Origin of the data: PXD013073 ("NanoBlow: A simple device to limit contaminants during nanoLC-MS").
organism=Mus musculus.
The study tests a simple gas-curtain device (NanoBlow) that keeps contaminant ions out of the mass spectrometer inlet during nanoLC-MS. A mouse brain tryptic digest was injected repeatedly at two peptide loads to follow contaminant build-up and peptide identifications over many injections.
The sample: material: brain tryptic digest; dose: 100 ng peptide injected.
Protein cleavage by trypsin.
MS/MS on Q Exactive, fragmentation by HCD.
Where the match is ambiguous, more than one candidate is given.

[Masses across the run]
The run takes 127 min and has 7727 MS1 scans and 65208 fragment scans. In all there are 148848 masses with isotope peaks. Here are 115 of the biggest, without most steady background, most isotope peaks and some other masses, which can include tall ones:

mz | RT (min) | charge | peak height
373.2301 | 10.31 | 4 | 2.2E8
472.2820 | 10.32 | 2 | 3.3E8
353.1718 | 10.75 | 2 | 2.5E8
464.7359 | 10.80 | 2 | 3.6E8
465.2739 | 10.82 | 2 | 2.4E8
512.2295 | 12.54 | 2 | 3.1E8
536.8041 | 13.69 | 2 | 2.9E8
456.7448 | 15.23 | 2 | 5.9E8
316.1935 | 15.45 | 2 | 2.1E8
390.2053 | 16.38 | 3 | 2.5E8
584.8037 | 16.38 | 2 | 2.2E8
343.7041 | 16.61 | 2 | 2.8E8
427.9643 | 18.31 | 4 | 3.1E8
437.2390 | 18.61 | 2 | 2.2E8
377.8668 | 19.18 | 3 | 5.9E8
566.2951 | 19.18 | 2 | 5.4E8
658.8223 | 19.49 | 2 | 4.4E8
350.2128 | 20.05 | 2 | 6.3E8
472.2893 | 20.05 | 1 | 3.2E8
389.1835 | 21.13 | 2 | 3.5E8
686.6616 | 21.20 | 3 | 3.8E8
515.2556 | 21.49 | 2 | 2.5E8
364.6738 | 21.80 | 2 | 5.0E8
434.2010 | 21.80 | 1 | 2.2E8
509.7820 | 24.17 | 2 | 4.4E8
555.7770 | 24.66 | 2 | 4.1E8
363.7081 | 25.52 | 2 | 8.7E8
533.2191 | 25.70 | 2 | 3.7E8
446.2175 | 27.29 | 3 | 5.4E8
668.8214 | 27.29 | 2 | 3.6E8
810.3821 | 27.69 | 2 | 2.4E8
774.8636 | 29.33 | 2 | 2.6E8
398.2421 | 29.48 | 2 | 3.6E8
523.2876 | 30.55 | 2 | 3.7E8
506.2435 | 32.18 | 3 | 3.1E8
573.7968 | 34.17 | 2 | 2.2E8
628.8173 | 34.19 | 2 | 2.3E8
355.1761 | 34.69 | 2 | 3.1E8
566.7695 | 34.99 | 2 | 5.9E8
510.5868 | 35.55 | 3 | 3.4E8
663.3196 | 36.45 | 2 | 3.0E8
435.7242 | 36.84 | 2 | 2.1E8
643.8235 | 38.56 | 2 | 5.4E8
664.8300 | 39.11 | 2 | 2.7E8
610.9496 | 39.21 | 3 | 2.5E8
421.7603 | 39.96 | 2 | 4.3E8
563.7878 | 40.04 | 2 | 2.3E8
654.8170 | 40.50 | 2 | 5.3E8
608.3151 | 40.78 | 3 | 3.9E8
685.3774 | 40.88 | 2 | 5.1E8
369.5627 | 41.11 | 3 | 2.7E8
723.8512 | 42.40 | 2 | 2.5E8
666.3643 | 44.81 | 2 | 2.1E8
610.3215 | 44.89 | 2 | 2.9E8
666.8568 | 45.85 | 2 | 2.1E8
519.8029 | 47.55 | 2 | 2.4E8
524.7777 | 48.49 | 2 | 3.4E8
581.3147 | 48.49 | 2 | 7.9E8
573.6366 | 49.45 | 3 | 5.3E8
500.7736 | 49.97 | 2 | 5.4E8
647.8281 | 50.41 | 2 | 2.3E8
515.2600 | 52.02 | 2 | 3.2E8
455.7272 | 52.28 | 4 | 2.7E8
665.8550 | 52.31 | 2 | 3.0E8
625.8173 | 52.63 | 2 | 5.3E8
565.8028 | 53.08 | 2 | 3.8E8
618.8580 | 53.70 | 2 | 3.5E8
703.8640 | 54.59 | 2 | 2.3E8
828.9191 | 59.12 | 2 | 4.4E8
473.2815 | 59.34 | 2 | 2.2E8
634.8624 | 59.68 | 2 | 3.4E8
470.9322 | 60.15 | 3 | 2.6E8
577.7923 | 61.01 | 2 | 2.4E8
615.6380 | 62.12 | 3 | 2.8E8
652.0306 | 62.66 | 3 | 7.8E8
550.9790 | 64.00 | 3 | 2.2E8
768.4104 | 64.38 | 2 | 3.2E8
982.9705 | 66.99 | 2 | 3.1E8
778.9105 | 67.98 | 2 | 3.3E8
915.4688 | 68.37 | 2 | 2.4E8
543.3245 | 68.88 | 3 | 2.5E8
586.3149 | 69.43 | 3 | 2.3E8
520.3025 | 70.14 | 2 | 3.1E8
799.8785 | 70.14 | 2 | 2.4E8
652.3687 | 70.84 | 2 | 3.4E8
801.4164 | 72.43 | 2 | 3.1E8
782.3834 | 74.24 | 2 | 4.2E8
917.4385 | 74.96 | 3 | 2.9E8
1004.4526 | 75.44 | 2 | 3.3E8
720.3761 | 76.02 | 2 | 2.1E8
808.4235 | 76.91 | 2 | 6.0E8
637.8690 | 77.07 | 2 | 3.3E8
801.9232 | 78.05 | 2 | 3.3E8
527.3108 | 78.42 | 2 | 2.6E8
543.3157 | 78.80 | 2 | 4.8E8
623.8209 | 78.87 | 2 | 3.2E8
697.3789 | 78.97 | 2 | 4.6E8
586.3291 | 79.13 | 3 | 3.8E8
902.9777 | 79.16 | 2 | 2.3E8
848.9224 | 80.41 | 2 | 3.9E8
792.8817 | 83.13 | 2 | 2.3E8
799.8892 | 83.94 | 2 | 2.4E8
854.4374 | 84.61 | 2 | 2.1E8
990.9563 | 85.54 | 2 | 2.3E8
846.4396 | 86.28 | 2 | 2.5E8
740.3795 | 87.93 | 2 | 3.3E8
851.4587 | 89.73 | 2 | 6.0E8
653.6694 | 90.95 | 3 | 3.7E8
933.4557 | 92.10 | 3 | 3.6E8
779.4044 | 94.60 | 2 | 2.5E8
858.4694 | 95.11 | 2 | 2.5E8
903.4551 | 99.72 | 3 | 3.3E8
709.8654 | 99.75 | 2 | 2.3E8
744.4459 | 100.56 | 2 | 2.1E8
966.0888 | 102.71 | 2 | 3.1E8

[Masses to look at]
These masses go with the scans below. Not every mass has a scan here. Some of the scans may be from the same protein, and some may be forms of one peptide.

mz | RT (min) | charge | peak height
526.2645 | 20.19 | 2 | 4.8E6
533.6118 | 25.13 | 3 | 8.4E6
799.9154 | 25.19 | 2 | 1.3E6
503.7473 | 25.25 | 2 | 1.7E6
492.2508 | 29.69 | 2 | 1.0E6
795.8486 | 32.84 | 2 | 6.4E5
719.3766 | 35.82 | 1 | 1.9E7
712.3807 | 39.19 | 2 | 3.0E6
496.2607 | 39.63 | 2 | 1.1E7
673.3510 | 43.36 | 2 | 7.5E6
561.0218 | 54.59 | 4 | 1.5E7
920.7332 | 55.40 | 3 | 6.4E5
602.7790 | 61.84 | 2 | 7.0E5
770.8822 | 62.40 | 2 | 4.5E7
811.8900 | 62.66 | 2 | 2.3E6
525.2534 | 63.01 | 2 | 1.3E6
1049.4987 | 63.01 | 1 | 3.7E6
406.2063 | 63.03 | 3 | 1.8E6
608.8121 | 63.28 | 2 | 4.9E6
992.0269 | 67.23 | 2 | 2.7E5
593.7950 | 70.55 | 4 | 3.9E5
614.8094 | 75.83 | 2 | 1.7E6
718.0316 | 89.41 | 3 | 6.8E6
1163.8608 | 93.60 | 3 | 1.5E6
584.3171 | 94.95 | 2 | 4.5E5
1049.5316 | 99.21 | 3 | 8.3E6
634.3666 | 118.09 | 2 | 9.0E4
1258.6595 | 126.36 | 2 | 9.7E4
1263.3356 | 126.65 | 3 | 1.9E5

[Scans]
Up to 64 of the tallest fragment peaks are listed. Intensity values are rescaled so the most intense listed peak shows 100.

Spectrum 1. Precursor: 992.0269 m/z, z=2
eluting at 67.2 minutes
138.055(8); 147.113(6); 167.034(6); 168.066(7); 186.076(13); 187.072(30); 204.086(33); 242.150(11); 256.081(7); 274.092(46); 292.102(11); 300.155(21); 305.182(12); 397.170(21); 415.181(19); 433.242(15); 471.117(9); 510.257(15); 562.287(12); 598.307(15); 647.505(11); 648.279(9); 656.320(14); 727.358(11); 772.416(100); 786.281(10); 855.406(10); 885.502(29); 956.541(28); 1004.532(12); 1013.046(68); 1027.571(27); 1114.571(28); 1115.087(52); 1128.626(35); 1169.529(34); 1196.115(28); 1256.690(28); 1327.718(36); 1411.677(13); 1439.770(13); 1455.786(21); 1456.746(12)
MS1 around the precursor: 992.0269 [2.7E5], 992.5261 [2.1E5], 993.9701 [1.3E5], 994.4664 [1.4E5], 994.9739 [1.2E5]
Ions assigned:
m/z 147.113: y1 +K
m/z 305.182: y3 +AS
m/z 433.242: y4 +Q
m/z 562.287: y5 +E
m/z 772.416: y7 +PL
m/z 885.502: y8 +L
m/z 956.541: y9 +A
m/z 1027.571: y10 +A
m/z 1128.626: y11 +T
m/z 1256.690: y12 +Q
m/z 1327.718: y13 +A
m/z 1455.786: y14 +Q
m/z 415.181: b4
m/z 656.320: b6 +LQ
m/z 727.358: b7 +A
m/z 855.406: b8 +Q
m/z 397.170: b4-H2O
m/z 510.257: b5-H2O
m/z 187.072: int GE
m/z 242.150: int LQ
m/z 300.155: int GEL
Best match: EVGELQAQTAALPLEQASK 99%
Source protein: Spectrin beta chain (Sptbn4, E9PX29)

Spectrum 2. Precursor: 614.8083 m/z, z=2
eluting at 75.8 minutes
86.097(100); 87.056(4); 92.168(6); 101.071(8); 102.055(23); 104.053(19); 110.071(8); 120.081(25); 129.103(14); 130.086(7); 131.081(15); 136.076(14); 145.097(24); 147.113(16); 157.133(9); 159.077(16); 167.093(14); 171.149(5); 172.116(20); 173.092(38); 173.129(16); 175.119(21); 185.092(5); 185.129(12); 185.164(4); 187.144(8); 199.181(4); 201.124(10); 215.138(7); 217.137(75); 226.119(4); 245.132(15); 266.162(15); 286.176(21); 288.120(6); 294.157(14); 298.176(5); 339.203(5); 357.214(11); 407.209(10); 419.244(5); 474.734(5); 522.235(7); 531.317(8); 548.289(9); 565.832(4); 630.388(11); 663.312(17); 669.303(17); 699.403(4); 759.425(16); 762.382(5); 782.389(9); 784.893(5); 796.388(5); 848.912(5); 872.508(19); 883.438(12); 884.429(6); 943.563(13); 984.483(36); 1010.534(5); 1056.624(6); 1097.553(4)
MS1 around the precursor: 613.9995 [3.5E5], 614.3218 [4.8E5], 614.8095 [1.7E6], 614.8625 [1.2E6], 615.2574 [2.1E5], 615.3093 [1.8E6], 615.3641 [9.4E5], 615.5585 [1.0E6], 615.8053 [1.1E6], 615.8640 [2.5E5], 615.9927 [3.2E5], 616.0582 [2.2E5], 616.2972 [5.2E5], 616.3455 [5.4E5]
Ions assigned:
m/z 175.119: y1 +R
m/z 407.209: y3 +TM
m/z 522.235: y4 +D
m/z 669.303: y5 +F
m/z 782.389: y6 +L
m/z 883.438: y7 +T
m/z 984.483: y8 +T
m/z 245.132: b2 +MI
m/z 217.137: a2
m/z 86.097: imm(L/I)
m/z 104.053: imm(M)
m/z 120.081: imm(F)
Best match: MITTLFDTMR 99%
Source protein: Glutamate receptor ionotropic, delta-2 (Grid2, Q61625)

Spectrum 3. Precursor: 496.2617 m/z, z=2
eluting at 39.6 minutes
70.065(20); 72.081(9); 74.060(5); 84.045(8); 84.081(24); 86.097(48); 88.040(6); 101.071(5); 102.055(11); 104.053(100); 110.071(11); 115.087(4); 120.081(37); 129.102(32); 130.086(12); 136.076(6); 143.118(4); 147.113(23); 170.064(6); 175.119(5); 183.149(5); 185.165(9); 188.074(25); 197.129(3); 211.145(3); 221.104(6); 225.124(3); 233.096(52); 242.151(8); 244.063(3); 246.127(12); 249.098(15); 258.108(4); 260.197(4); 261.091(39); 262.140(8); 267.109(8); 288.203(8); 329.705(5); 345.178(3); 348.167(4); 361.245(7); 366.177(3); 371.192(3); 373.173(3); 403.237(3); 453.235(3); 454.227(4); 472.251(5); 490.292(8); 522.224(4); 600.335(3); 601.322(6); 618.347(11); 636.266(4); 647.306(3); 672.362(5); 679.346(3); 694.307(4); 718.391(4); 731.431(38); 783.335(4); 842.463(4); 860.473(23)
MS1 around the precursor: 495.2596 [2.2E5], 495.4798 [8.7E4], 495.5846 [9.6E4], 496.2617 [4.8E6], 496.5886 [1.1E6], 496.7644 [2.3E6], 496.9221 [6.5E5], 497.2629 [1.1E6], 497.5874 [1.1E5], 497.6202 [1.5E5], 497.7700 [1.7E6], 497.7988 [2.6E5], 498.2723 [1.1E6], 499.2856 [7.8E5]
Ions assigned:
m/z 147.113: y1 +K
m/z 260.197: y2 +I
m/z 361.245: y3 +T
m/z 490.292: y4 +E
m/z 618.347: y5 +Q
m/z 731.431: y6 +L
m/z 860.473: y7 +E
m/z 261.091: b2 +ME
m/z 129.102: y1-H2O
m/z 130.086: y1-NH3
m/z 600.335: y5-H2O
m/z 601.322: y5-NH3
m/z 842.463: y7-H2O
m/z 233.096: a2
m/z 242.151: int LQ
m/z 258.108: int QE
m/z 371.192: int ELQ
m/z 74.060: imm(T)
m/z 84.045: imm(E-H2O)
m/z 84.081: imm(K-NH3)
m/z 86.097: imm(L/I)
m/z 101.071: imm(Q)
m/z 102.055: imm(E)
m/z 104.053: imm(M)
Best match: MELQETIK 99%
Source protein: NADH dehydrogenase [ubiquinone] 1 alpha subcomplex subunit 6 (Ndufa6, Q9CQZ5)
Further peaks fit a co-eluting peptide: EHVKPLFNMEDK/3 at m/z 496.25, with y2 262.140, b2 267.109, b3 366.177, y4 522.224, y5 636.266, y6 783.335

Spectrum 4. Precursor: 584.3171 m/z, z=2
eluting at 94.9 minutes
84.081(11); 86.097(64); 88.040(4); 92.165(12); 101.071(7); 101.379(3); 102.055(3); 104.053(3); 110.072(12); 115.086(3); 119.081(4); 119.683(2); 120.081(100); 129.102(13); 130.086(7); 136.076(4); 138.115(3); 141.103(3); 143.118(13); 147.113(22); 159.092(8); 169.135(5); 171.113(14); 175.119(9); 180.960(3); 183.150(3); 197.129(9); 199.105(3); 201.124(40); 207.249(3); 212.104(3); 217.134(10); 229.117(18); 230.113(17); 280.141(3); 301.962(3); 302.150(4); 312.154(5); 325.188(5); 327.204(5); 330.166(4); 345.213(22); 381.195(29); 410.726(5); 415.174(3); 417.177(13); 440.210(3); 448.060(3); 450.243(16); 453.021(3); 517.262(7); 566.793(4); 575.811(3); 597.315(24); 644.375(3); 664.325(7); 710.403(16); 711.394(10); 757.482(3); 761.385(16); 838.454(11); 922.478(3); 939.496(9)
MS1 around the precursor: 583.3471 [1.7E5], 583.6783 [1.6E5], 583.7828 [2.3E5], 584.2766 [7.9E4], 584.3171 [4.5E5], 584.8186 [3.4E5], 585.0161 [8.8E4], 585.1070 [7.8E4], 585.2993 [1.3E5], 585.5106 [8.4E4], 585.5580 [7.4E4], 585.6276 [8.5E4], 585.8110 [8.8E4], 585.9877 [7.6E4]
Ions assigned:
m/z 175.119: y1 +R
m/z 450.243: y4 +GFA
m/z 597.315: y5 +F
m/z 710.403: y6 +L
m/z 838.454: y7 +Q
m/z 939.496: y8 +T
m/z 229.117: b2 +DL
m/z 330.166: b3 +T
m/z 922.478: b8
m/z 312.154: b3-H2O
m/z 440.210: b4-H2O
m/z 88.040: a1
m/z 201.124: a2
m/z 212.104: int TQ-H2O
m/z 230.113: int TQ
m/z 86.097: imm(L/I)
m/z 101.071: imm(Q)
m/z 120.081: imm(F)
Best match: DLTQLFGFAR 99%
Source protein: Dipeptidyl peptidase 2 (Dpp7, Q9ET22)

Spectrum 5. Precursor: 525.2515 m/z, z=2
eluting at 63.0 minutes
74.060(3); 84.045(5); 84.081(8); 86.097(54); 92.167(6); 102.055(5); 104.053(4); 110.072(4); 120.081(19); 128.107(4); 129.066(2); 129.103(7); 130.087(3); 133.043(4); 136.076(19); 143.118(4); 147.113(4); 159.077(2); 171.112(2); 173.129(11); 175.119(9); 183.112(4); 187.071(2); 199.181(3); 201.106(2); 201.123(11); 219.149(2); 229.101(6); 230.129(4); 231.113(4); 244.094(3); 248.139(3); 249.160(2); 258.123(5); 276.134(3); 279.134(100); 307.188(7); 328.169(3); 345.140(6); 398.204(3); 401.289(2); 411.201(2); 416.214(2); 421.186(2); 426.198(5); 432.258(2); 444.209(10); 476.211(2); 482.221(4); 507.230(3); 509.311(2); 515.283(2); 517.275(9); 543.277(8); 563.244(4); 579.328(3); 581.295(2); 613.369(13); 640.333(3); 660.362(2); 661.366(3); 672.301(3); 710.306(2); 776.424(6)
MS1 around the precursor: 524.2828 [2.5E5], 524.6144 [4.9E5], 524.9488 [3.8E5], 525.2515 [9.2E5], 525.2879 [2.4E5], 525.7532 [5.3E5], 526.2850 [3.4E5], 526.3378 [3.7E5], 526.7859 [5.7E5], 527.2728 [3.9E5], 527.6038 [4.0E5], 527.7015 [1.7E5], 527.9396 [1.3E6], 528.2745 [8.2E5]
Ions assigned:
m/z 279.134: y2 +PY
m/z 507.230: y4 +PM
m/z 201.123: b2 +VT
m/z 444.209: b5 +GAD
m/z 543.277: b6 +V
m/z 640.333: b7 +P
m/z 183.112: b2-H2O
m/z 426.198: b5-H2O
m/z 173.129: a2
m/z 416.214: a5
m/z 515.283: a6
m/z 244.094: int GAD
m/z 328.169: int VPM
m/z 345.140: int TGAD
m/z 74.060: imm(T)
m/z 104.053: imm(M)
m/z 136.076: imm(Y)
Best match: VTGADVPMPY 98%
Source protein: Pyruvate dehydrogenase E1 component subunit beta, mitochondrial (Pdhb, Q9D051)

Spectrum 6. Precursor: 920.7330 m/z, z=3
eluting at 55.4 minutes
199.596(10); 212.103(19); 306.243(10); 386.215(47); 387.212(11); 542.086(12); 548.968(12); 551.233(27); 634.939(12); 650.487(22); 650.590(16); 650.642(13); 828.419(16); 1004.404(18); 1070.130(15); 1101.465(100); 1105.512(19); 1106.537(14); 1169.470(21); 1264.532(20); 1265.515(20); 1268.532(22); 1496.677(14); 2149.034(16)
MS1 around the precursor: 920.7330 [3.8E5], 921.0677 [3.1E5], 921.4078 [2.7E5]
Ions assigned: nothing assigned
Best match: none found

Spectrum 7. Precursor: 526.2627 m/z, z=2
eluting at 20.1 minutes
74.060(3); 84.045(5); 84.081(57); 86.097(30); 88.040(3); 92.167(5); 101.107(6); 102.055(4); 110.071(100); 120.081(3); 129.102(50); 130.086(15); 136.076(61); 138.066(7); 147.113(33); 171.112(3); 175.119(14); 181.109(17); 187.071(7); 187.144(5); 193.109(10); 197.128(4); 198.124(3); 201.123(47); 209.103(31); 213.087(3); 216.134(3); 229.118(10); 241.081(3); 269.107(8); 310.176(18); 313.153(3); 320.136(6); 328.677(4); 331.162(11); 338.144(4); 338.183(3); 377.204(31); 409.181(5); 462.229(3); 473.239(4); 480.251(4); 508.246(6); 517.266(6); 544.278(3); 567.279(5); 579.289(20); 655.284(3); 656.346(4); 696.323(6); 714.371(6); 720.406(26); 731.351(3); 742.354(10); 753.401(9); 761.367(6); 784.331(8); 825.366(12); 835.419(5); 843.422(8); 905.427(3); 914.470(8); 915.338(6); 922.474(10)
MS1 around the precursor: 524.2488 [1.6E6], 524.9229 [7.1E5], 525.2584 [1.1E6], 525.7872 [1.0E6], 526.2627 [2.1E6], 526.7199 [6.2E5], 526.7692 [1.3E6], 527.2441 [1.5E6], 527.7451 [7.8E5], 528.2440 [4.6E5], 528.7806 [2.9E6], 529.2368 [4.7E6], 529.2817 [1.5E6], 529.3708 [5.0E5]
Ions assigned:
m/z 147.113: y1 +K
m/z 310.176: y2 +Y
m/z 473.239: y3 +Y
m/z 544.278: y4 +A
m/z 714.371: y6 +AV
m/z 843.422: y7 +E
m/z 914.470: y8 +A
m/z 209.103: b2 +HA
m/z 338.144: b3 +E
m/z 409.181: b4 +A
m/z 508.246: b5 +V
m/z 579.289: b6 +A
m/z 742.354: b7 +Y
m/z 905.427: b8 +Y
m/z 129.102: y1-H2O
m/z 130.086: y1-NH3
m/z 320.136: b3-H2O
m/z 181.109: a2
m/z 517.266: parent-H2O++
m/z 171.112: int AV
m/z 84.045: imm(E-H2O)
m/z 84.081: imm(K-NH3)
m/z 101.107: imm(K)
m/z 102.055: imm(E)
m/z 110.071: imm(H)
m/z 136.076: imm(Y)
Best match: HAEAVAYYK 99%
Source protein: Small glutamine-rich tetratricopeptide repeat-containing protein alpha (Sgta, Q8BJU0)

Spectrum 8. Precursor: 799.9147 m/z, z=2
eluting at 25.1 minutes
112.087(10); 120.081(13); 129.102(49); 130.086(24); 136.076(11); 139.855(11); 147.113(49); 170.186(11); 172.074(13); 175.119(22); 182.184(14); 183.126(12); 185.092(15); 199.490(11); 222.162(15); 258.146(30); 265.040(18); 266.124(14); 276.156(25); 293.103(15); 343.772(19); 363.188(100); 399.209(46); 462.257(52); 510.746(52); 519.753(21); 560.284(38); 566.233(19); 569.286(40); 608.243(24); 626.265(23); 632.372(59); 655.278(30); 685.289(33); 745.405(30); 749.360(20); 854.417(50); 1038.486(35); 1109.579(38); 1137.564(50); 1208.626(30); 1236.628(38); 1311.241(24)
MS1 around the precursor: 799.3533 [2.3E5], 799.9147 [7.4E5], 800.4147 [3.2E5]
Ions assigned:
m/z 147.113: y1 +K
m/z 276.156: y2 +E
m/z 363.188: y3 +S
m/z 462.257: y4 +V
m/z 745.405: y7 +PSV
m/z 399.209: b5
m/z 854.417: b10
m/z 1038.486: b12 +PS
m/z 519.753: b12++
m/z 1137.564: b13 +V
m/z 569.286: b13++
m/z 1236.628: b14 +V
m/z 129.102: y1-H2O
m/z 130.086: y1-NH3
m/z 258.146: y2-H2O
m/z 749.360: b9-H2O
m/z 510.746: b12-H2O++
m/z 560.284: b13-H2O++
m/z 185.092: int PS
m/z 112.087: imm(R-NH3)
Best match: AGGGRPSSPSPSVVSEK 90%
Source protein: Calcium-dependent secretion activator 1 (Cadps, Q80TJ1)

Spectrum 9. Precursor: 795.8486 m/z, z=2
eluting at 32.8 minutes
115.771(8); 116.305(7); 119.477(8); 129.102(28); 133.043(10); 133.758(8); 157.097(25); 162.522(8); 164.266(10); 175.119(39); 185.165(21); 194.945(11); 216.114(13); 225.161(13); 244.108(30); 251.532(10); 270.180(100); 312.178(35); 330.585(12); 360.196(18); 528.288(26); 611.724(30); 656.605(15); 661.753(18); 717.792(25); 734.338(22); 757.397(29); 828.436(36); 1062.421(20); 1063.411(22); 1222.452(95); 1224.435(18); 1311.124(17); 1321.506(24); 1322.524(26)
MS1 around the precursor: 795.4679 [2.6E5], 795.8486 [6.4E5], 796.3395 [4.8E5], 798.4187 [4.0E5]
Ions assigned:
m/z 175.119: y1 +R
m/z 312.178: y2 +H
m/z 1062.421: y8
m/z 1222.452: y9 +C(+57.02)
m/z 611.724: y9++
m/z 1321.506: y10 +V
m/z 717.792: y11++ +L
m/z 157.097: b2 +GV
m/z 270.180: b3 +L
m/z 129.102: a2
m/z 133.043: imm(C(cam))
Best match: GVLVC(+57.02)DEC(+57.02)C(+57.02)SVHR 99%
Source protein: ARF GTPase-activating protein GIT1 (Git1, Q68FF6)

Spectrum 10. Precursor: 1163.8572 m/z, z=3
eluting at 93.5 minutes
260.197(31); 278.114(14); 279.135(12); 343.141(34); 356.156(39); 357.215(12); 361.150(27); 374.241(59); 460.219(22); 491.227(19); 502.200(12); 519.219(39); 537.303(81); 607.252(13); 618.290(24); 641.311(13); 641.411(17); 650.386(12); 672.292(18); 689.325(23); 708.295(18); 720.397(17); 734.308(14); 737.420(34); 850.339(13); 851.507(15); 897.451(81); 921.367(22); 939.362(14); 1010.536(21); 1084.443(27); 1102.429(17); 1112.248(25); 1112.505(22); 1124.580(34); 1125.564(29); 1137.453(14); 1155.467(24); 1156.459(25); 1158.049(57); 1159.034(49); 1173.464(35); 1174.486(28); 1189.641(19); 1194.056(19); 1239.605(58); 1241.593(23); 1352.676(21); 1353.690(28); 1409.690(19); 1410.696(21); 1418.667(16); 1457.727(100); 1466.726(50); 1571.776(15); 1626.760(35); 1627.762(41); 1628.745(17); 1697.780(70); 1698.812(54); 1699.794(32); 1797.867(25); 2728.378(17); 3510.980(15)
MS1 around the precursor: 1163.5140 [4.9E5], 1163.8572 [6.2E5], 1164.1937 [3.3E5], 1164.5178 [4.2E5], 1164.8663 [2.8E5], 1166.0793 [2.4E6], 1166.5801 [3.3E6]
Ions assigned:
m/z 260.197: y2 +LK
m/z 374.241: y3 +N
m/z 537.303: y4 +Y
m/z 650.386: y5 +I
m/z 737.420: y6 +S
m/z 897.451: y7 +C(+57.02)
m/z 1159.034: y21++
m/z 361.150: b3 +SSW
m/z 460.219: b4 +V
m/z 607.252: b5 +M(+15.99)
m/z 708.295: b6 +T
m/z 939.362: b8 +C(+57.02)A
m/z 1102.429: b9 +Y
m/z 1173.464: b10 +A
m/z 357.215: y3-NH3
m/z 720.397: y6-NH3
m/z 343.141: b3-H2O
m/z 921.367: b8-H2O
m/z 1155.467: b10-H2O
m/z 356.156: int PSGN
Best match: SSWVM(+15.99)TC(+57.02)AYAPSGNFVAC(+57.02)GGLDNMC(+57.02)SIYNLK 90%
Source protein: Guanine nucleotide-binding protein G(I)/G(S)/G(T) subunit beta-3 (Gnb3, Q61011)

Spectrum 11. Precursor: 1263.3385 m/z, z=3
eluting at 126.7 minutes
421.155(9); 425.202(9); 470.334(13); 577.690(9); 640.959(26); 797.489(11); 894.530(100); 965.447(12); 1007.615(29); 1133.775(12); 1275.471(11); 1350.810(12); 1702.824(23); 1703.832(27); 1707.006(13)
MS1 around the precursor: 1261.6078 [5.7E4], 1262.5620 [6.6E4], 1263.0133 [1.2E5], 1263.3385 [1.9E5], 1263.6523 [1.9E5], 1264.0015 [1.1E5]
Ions assigned:
m/z 470.334: y4
m/z 894.530: y8
m/z 1007.615: y9 +L
m/z 421.155: int PC(+57.02)Y
m/z 425.202: int PPTE
Best match: DEVPQGQLGFYNAVAIPC(+57.02)YTTLTQILPPTEPLLK at M+1 35%; DEVPQGQLGFYN(+0.98)AVAIPC(+57.02)YTTLTQILPPTEPLLK 15%
Source protein: cAMP and cAMP-inhibited cGMP 3',5'-cyclic phosphodiesterase 10A (Pde10a, Q8CA95), if the peptide is right

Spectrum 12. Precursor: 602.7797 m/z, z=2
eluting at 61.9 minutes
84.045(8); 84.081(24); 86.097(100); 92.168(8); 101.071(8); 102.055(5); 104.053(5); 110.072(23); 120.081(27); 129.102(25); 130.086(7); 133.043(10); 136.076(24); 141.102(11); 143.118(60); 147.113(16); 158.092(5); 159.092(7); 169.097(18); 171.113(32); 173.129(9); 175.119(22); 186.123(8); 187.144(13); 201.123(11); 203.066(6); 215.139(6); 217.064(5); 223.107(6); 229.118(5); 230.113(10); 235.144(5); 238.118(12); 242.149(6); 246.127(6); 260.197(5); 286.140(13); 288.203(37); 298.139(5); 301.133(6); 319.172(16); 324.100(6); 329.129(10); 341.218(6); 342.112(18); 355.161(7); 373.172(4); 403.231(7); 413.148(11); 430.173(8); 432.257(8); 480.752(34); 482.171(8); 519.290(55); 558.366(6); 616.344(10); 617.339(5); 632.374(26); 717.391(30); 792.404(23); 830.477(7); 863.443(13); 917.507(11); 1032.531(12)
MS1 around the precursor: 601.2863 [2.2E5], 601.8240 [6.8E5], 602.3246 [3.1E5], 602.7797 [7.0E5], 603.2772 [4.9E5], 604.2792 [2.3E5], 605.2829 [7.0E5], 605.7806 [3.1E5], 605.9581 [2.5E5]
Ions assigned:
m/z 175.119: y1 +R
m/z 319.172: y3 +GS
m/z 432.257: y4 +L
m/z 519.290: y5 +S
m/z 632.374: y6 +I
m/z 792.404: y7 +C(+57.02)
m/z 863.443: y8 +A
m/z 480.752: y9++ +P
m/z 342.112: b3 +C(+39.99)TP
m/z 413.148: b4 +A
m/z 158.092: y1-NH3
m/z 324.100: b3-H2O
m/z 217.064: a2
m/z 329.129: int PAC(+57.02)
m/z 430.173: int TPAC(+57.02)
m/z 86.097: imm(L/I)
m/z 133.043: imm(C(cam))
Best match: C(+39.99)TPAC(+57.02)ISLGSR 75%
Source protein: Heat shock 70 kDa protein 4L (Hspa4l, P48722), if the peptide is right

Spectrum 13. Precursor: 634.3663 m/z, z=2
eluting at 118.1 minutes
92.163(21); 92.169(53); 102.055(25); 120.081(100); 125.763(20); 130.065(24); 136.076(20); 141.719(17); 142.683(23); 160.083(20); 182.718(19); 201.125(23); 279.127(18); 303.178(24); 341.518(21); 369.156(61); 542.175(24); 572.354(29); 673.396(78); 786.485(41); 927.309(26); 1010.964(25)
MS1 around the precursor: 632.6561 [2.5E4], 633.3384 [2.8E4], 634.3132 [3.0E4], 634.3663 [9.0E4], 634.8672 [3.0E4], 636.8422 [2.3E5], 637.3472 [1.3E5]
Ions assigned:
m/z 303.178: y3 +GAR
m/z 572.354: y6 +GLV
m/z 673.396: y7 +T
m/z 786.485: y8 +L
m/z 369.156: b3 +(-17.03)-QWA
Best match: (-17.03)-QWALLTGLVGAR 90%
Source protein: Spectrin beta chain (Sptbn4, E9PX29)

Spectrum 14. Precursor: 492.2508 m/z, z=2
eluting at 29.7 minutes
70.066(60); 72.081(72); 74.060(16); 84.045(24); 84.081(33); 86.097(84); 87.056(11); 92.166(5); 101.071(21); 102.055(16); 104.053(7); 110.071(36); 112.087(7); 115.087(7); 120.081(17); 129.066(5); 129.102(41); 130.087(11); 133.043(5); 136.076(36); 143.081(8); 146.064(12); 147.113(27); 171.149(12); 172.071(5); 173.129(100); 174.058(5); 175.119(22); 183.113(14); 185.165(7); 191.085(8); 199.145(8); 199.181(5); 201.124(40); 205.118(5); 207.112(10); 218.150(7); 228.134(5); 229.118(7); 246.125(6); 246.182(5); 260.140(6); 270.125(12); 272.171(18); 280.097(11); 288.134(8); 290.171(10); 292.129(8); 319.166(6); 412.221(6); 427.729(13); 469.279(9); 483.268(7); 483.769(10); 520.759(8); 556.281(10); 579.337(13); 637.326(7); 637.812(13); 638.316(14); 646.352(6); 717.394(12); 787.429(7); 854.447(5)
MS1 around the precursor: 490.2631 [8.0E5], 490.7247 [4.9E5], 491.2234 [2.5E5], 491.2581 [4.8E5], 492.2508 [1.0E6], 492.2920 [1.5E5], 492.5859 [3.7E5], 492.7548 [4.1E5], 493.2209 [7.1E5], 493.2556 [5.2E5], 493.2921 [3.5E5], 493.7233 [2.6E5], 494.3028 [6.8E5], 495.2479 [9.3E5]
Ions assigned:
m/z 175.119: y1 +R
m/z 646.352: y6
m/z 717.394: y7 +A
m/z 854.447: y8 +H
m/z 427.729: y8++
m/z 102.055: a1
m/z 84.045: imm(E-H2O)
m/z 86.097: imm(L/I)
m/z 110.071: imm(H)
m/z 112.087: imm(R-NH3)
Best match: EHAEAIASR 45%
Source protein: Spectrin beta chain (Sptbn4, E9PX29), if the peptide is right

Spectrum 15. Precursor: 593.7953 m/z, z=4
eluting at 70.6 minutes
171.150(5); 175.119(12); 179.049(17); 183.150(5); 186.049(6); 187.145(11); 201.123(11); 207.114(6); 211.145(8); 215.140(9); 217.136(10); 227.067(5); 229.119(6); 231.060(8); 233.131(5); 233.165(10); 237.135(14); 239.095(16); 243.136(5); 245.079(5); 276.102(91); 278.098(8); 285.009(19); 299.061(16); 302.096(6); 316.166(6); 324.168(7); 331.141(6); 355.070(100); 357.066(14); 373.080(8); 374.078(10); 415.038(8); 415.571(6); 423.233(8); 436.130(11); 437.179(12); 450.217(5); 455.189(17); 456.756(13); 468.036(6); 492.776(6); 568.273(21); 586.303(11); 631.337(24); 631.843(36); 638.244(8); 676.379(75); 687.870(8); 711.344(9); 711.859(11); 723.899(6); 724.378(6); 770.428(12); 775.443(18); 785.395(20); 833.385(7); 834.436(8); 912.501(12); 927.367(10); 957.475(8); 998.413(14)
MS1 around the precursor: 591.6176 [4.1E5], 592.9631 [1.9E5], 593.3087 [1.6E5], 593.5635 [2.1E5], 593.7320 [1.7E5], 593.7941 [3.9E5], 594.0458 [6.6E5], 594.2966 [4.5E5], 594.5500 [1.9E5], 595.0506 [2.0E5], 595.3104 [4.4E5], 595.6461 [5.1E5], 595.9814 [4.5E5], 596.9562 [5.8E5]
Ions assigned:
m/z 175.119: y1 +R
m/z 676.379: y6
m/z 775.443: y7 +V
m/z 912.501: y8 +H
m/z 456.756: y8++
m/z 631.337: y11++ +YSV
m/z 687.870: y12++ +I
m/z 455.189: b4
m/z 568.273: b5 +L
m/z 927.367: b8 +EDD
m/z 998.413: b9 +A
m/z 437.179: b4-H2O
m/z 302.096: int DDA
m/z 324.168: int SVH
m/z 423.233: int SVHV
m/z 631.843: y11++ isotope
Best match: HSTELEDDAIYSVHVPAGLYR 90%
Source protein: ARF GTPase-activating protein GIT1 (Git1, Q68FF6)

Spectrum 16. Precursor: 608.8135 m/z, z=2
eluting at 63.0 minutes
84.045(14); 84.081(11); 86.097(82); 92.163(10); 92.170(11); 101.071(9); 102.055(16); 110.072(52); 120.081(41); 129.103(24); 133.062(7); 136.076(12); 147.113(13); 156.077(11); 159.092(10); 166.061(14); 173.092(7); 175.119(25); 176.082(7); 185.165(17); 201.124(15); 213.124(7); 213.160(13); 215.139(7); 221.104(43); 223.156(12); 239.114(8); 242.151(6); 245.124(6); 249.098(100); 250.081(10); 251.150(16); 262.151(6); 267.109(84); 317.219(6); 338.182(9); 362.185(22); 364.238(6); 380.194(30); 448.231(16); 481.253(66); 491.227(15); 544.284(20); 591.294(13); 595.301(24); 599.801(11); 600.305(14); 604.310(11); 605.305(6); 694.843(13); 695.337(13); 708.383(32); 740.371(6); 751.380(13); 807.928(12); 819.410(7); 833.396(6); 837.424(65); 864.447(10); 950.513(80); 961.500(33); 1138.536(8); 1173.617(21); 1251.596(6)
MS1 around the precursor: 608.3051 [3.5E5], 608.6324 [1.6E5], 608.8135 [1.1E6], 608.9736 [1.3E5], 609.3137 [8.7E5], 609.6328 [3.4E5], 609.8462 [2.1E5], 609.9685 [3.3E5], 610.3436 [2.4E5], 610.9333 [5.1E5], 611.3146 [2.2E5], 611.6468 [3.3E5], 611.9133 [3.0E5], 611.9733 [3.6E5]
Ions assigned:
m/z 175.119: y1 +R
m/z 262.151: y2 +S
m/z 448.231: y3 +W
m/z 595.301: y4 +F
m/z 708.383: y5 +L
m/z 837.424: y6 +E
m/z 950.513: y7 +L
m/z 544.284: y8++ +H
m/z 267.109: b2 +EH
m/z 380.194: b3 +L
m/z 245.124: y2-NH3
m/z 819.410: y6-H2O
m/z 249.098: b2-H2O
m/z 362.185: b3-H2O
m/z 491.227: b4-H2O
m/z 604.310: b5-H2O
m/z 751.380: b6-H2O
m/z 102.055: a1
m/z 239.114: a2
m/z 599.801: parent-H2O++
m/z 223.156: int HL-CO
m/z 251.150: int HL
m/z 84.045: imm(E-H2O)
m/z 86.097: imm(L/I)
m/z 110.072: imm(H)
m/z 120.081: imm(F)
m/z 159.092: imm(W)
m/z 600.305: parent-H2O++ isotope
Best match: EHLELFWSR 99%
Source protein: Clathrin heavy chain 1 (Cltc, Q68FD5)

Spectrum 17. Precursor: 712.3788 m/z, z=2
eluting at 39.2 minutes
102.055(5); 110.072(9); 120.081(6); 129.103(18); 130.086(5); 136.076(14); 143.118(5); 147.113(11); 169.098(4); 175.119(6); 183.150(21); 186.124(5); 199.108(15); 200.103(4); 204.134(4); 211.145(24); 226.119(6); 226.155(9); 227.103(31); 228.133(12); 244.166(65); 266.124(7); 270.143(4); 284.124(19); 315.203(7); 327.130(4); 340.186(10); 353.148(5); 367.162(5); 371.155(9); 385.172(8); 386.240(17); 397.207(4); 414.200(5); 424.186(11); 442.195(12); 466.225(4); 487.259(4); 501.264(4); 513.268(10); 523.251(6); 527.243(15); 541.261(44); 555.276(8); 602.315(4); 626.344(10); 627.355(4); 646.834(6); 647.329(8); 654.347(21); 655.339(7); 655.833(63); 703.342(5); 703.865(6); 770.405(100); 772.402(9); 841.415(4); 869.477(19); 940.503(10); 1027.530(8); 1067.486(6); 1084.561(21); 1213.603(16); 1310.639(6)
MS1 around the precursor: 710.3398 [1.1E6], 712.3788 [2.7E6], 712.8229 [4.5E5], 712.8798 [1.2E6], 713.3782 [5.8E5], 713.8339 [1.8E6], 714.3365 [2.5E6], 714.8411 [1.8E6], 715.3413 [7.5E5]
Ions assigned:
m/z 147.113: y1 +K
m/z 244.166: y2 +P
m/z 315.203: y3 +A
m/z 386.240: y4 +A
m/z 501.264: y5 +D
m/z 602.315: y6 +T
m/z 770.405: y8 +PA
m/z 869.477: y9 +V
m/z 940.503: y10 +A
m/z 1027.530: y11 +S
m/z 1084.561: y12 +G
m/z 1213.603: y13 +E
m/z 655.833: y14++ +P
m/z 211.145: b2 +IP
m/z 340.186: b3 +E
m/z 397.207: b4 +G
m/z 555.276: b6 +SA
m/z 654.347: b7 +V
m/z 129.103: y1-H2O
m/z 130.086: y1-NH3
m/z 226.155: y2-H2O
m/z 655.339: y7-H2O
m/z 646.834: y14-H2O++
m/z 647.329: y14-NH3++
m/z 466.225: b5-H2O
m/z 183.150: a2
m/z 703.865: parent-NH3++
m/z 169.098: int PA
m/z 199.108: int PE-CO
m/z 227.103: int PE
m/z 270.143: int PAT
m/z 284.124: int PEG
m/z 371.155: int PEGS
m/z 385.172: int PATD
m/z 442.195: int PEGSA
m/z 527.243: int PATDAA
m/z 541.261: int PEGSAV
m/z 102.055: imm(E)
Best match: IPEGSAVPATDAAPK 99%
Source protein: Septin-9 (Septin9, Q80UG5)

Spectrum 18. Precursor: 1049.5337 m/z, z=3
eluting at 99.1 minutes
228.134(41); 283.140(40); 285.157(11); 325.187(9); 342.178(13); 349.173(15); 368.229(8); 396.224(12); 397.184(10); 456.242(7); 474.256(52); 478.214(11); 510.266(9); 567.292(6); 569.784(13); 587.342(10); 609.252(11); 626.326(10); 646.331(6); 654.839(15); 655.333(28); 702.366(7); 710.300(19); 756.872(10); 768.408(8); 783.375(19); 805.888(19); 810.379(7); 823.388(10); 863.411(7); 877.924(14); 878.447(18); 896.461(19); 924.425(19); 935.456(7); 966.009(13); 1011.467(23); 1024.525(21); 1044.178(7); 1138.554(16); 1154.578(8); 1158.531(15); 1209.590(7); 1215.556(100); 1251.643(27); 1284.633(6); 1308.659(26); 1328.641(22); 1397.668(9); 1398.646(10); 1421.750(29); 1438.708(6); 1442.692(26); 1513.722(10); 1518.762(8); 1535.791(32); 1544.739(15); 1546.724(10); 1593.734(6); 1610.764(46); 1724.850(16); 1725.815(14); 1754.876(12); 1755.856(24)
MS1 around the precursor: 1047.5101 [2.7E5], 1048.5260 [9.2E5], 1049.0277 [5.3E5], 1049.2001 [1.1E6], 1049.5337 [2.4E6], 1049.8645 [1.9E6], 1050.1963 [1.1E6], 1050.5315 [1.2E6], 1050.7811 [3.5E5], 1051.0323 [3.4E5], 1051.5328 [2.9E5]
Ions assigned:
m/z 349.173: y3 +SDK
m/z 478.214: y4 +E
m/z 609.252: y5 +M
m/z 710.300: y6 +T
m/z 823.388: y7 +L
m/z 924.425: y8 +T
m/z 1011.467: y9 +S
m/z 1158.531: y10 +F
m/z 1215.556: y11 +G
m/z 1328.641: y12 +I
m/z 1442.692: y13 +N
m/z 1513.722: y14 +A
m/z 1610.764: y15 +P
m/z 805.888: y15++
m/z 783.375: b6
m/z 896.461: b7 +L
m/z 1024.525: b8 +Q
m/z 1138.554: b9 +N
m/z 569.784: b9++
m/z 1251.643: b10 +L
m/z 626.326: b10++
m/z 1308.659: b11 +G
m/z 654.839: b11++
m/z 1421.750: b12 +I
m/z 1535.791: b13 +N
m/z 768.408: b13++
m/z 966.009: b17++
m/z 1593.734: y15-NH3
m/z 878.447: b7-H2O
m/z 646.331: b11-NH3++
m/z 702.366: b12-H2O++
m/z 1518.762: b13-NH3
m/z 228.134: int NL
m/z 283.140: int NPA
m/z 285.157: int NLG
m/z 325.187: int INP
m/z 396.224: int INPA
m/z 397.184: int NPAN
Best match: FQEHLQLQNLGINPANIGFSTLTMESDK at M+1 90%
Source protein: Clathrin heavy chain 1 (Cltc, Q68FD5)

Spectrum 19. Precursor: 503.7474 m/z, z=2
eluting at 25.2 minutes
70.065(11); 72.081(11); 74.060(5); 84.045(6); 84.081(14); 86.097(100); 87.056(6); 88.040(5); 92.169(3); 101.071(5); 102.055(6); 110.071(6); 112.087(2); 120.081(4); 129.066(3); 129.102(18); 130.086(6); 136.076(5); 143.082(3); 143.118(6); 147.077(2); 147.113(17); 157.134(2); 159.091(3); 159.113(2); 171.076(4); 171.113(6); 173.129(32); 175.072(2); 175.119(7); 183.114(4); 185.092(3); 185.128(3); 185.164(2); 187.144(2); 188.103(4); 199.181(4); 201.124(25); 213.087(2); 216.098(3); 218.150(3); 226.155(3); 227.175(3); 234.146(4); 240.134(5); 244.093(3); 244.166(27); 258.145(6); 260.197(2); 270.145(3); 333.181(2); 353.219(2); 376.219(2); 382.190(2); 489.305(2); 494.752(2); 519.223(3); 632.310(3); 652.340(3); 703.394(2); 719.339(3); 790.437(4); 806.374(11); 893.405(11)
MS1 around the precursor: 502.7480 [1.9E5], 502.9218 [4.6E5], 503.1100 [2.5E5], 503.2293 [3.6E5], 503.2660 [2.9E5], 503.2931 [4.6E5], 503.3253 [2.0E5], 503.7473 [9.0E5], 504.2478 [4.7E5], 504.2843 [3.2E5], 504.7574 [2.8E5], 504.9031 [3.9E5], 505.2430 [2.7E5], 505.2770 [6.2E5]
Ions assigned:
m/z 147.113: y1 +K
m/z 244.166: y2 +P
m/z 519.223: y4 +C(+57.02)D
m/z 632.310: y5 +L
m/z 719.339: y6 +S
m/z 806.374: y7 +S
m/z 893.405: y8 +S
m/z 201.124: b2 +IS
m/z 129.102: y1-H2O
m/z 130.086: y1-NH3
m/z 226.155: y2-H2O
m/z 183.114: b2-H2O
m/z 270.145: b3-H2O
m/z 173.129: a2
m/z 147.077: int SS-CO
m/z 175.072: int SS
m/z 185.092: int DP-CO
m/z 213.087: int DP
m/z 70.065: imm(P)
m/z 84.081: imm(K-NH3)
m/z 86.097: imm(L/I)
m/z 88.040: imm(D)
Best match: ISSSLC(+57.02)DPK 99%
Source protein: Glutamate receptor ionotropic, delta-2 (Grid2, Q61625)

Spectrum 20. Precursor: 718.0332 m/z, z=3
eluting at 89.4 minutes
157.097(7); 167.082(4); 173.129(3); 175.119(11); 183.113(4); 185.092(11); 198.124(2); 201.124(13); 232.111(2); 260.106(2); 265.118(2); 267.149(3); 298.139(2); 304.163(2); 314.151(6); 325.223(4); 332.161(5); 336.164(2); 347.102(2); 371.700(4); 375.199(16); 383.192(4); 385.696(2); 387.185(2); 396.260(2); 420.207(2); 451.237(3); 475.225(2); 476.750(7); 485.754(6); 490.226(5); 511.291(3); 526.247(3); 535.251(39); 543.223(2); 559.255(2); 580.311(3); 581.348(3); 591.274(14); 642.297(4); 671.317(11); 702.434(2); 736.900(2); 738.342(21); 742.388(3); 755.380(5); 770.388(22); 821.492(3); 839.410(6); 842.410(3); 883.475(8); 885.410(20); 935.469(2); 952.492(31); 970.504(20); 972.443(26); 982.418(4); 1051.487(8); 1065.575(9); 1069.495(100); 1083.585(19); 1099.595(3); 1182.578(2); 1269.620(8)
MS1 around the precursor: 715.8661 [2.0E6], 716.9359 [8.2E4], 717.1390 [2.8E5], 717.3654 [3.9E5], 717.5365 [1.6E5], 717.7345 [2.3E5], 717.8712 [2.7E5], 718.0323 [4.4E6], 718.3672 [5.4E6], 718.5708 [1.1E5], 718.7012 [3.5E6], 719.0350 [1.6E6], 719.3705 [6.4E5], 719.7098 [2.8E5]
Ions assigned:
m/z 175.119: y1 +R
m/z 304.163: y2 +E
m/z 375.199: y3 +A
m/z 490.226: y4 +D
m/z 591.274: y5 +T
m/z 738.342: y6 +F
m/z 885.410: y7 +F
m/z 972.443: y8 +S
m/z 1069.495: y9 +P
m/z 535.251: y9++
m/z 1182.578: y10 +I
m/z 1269.620: y11 +S
m/z 325.223: b3 +KPV
m/z 396.260: b4 +A
m/z 511.291: b5 +D
m/z 671.317: b6 +C(+57.02)
m/z 336.164: b6++
m/z 770.388: b7 +V
m/z 385.696: b7++
m/z 883.475: b8 +I
m/z 970.504: b9 +S
m/z 485.754: b9++
m/z 1083.585: b10 +I
m/z 1051.487: y9-H2O
m/z 526.247: y9-H2O++
m/z 952.492: b9-H2O
m/z 476.750: b9-H2O++
m/z 1065.575: b10-H2O
m/z 742.388: a7
m/z 157.097: int PS-CO
m/z 167.082: int PS-H2O
m/z 173.129: int IS-CO
m/z 183.113: int IS-H2O
m/z 185.092: int PS
m/z 201.124: int IS
m/z 232.111: int C(+57.02)V-CO
m/z 260.106: int C(+57.02)V
m/z 314.151: int PSF-H2O
m/z 332.161: int PSF
m/z 347.102: int ADC(+57.02)
m/z 383.192: int PVAD
m/z 543.223: int PVADC(+57.02)
m/z 642.297: int PVADC(+57.02)V
Best match: KPVADC(+57.02)VISIPSFFTDAER 99%
Source protein: Heat shock 70 kDa protein 4L (Hspa4l, P48722)

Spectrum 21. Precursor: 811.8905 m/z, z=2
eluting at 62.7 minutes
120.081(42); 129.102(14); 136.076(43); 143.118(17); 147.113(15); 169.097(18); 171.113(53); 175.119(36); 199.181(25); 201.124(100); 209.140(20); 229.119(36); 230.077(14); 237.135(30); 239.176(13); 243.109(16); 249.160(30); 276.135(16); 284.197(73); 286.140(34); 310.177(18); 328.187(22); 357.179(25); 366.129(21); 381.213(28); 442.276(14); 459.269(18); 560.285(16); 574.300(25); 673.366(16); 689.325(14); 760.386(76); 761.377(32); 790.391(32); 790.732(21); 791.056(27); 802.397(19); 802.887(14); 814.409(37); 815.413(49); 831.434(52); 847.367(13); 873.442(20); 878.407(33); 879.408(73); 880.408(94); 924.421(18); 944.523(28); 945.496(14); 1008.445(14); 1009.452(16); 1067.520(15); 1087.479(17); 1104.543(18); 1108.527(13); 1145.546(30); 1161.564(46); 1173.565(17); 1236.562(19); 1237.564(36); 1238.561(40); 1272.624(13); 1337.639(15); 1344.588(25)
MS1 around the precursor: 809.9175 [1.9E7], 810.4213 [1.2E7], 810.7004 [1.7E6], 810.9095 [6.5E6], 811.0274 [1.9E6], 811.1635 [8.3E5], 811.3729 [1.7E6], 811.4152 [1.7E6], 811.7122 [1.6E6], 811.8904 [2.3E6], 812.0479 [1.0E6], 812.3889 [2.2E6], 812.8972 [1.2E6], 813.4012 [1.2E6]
Ions assigned:
m/z 175.119: y1 +R
m/z 459.269: y4 +LNG
m/z 574.300: y5 +D
m/z 673.366: y6 +V
m/z 760.386: y7 +S
m/z 831.434: y8 +A
m/z 944.523: y9 +L
m/z 1104.543: y10 +C(+57.02)
m/z 1161.564: y11 +G
m/z 814.409: y8-NH3
m/z 1272.624: y12-NH3
m/z 802.887: parent-H2O++
m/z 328.187: int VDL
m/z 120.081: imm(F)
Best match: EGFQGC(+57.02)LASVDLNGR 99%
Source protein: Neurexin-1 (Nrxn1, Q9CS84)

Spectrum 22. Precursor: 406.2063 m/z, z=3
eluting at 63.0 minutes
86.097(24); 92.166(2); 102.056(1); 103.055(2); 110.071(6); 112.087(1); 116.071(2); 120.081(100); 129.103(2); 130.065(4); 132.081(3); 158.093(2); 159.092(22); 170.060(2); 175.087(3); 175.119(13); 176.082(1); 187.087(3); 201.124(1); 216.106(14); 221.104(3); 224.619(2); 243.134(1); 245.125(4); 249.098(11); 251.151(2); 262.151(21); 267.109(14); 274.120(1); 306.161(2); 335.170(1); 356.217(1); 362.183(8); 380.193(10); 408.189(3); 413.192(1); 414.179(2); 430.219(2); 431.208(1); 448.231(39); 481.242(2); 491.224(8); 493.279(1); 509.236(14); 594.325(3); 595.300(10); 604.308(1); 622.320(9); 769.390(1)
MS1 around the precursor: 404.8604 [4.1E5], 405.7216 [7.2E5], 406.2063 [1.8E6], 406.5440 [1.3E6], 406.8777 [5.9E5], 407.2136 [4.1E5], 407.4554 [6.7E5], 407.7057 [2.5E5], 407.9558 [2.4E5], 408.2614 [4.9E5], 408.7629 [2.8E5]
Same neutral mass as scan 16, at another charge and at about the same time. Shared peaks include scan 16's b2, b3, y1, y2, y3 and y4.
Ions assigned:
m/z 175.119: y1 +R
m/z 262.151: y2 +S
m/z 448.231: y3 +W
m/z 224.619: y3++
m/z 595.300: y4 +F
m/z 267.109: b2 +EH
m/z 380.193: b3 +L
m/z 509.236: b4 +E
m/z 622.320: b5 +L
m/z 769.390: b6 +F
m/z 158.093: y1-NH3
m/z 245.125: y2-NH3
m/z 430.219: y3-H2O
m/z 431.208: y3-NH3
m/z 216.106: y3-NH3++
m/z 249.098: b2-H2O
m/z 362.183: b3-H2O
m/z 491.224: b4-H2O
m/z 604.308: b5-H2O
m/z 102.056: a1
m/z 481.242: a4
m/z 594.325: a5
m/z 243.134: int LE
m/z 251.151: int HL
m/z 274.120: int WS
m/z 356.217: int LEL
m/z 493.279: int HLEL
m/z 86.097: imm(L/I)
m/z 110.071: imm(H)
m/z 112.087: imm(R-NH3)
m/z 120.081: imm(F)
m/z 159.092: imm(W)
Best match: EHLELFWSR 90%
Source protein: Clathrin heavy chain 1 (Cltc, Q68FD5)

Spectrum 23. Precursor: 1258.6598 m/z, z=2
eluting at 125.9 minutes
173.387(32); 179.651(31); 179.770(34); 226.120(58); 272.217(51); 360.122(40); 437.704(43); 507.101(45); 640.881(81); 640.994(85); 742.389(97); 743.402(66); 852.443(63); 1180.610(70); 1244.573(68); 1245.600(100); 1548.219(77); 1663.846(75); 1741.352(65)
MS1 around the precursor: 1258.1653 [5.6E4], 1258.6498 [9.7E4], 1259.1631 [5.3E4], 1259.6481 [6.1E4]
Ions assigned:
m/z 852.443: y7
m/z 1663.846: b17
Best match: LSGTGSAGATIRLYIDSYEKDVAK at M+1 25%
Source protein: Phosphoglucomutase-1 (Pgm1, Q9D0F9), if the peptide is right

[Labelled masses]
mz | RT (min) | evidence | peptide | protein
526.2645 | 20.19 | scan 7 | HAEAVAYYK | Sgta
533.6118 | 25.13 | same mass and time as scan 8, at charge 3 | AGGGRPSSPSPSVVSEK | Cadps
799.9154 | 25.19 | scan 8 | AGGGRPSSPSPSVVSEK | Cadps
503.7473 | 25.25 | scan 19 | ISSSLC(+57.02)DPK | Grid2
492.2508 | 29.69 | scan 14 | EHAEAIASR (only a guess) | Sptbn4, if the peptide is right
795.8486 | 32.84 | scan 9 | GVLVC(+57.02)DEC(+57.02)C(+57.02)SVHR | Git1
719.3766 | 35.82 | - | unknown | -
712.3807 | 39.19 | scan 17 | IPEGSAVPATDAAPK | Septin9
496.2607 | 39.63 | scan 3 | MELQETIK | Ndufa6
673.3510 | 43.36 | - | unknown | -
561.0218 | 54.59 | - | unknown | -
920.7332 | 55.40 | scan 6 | unknown | -
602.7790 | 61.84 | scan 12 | C(+39.99)TPAC(+57.02)ISLGSR (uncertain) | Hspa4l, if the peptide is right
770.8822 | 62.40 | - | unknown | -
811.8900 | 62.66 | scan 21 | EGFQGC(+57.02)LASVDLNGR | Nrxn1
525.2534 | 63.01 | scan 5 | VTGADVPMPY | Pdhb
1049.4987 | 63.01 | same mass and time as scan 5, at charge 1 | VTGADVPMPY | Pdhb
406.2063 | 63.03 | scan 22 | EHLELFWSR | Cltc
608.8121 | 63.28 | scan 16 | EHLELFWSR | Cltc
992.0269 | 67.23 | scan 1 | EVGELQAQTAALPLEQASK | Sptbn4
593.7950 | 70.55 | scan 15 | HSTELEDDAIYSVHVPAGLYR | Git1
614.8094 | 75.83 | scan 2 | MITTLFDTMR | Grid2
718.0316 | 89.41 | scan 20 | KPVADC(+57.02)VISIPSFFTDAER | Hspa4l
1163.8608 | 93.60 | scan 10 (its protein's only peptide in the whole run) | SSWVM(+15.99)TC(+57.02)AYAPSGNFVAC(+57.02)GGLDNMC(+57.02)SIYNLK | Gnb3 (rests on one peptide)
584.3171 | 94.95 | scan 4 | DLTQLFGFAR | Dpp7
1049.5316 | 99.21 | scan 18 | FQEHLQLQNLGINPANIGFSTLTMESDK at M+1 | Cltc
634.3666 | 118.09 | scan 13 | (-17.03)-QWALLTGLVGAR | Sptbn4
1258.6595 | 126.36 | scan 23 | LSGTGSAGATIRLYIDSYEKDVAK at M+1 (only a guess) | Pgm1, if the peptide is right
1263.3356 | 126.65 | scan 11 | DEVPQGQLGFYNAVAIPC(+57.02)YTTLTQILPPTEPLLK at M+1 (only a guess) | Pde10a, if the peptide is right

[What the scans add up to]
- Scans 1 and 13: 2 peptides of Spectrin beta chain (Sptbn4, E9PX29). These scans cover residues 517-528 and 1461-1479 of its 2561 residues. Scan 14 may belong here too.
- Scans 2 and 19: 2 peptides of Glutamate receptor ionotropic, delta-2 (Grid2, Q61625). These scans cover residues 207-216 and 305-313 of its 1007 residues.
- Scans 9 and 15: 2 peptides of ARF GTPase-activating protein GIT1 (Git1, Q68FF6). These scans cover residues 27-39 and 544-564 of its 770 residues.
- Scans 16, 18 and 22: 2 peptides of Clathrin heavy chain 1 (Cltc, Q68FD5). These scans cover residues 9-36 and 1334-1342 of its 1675 residues.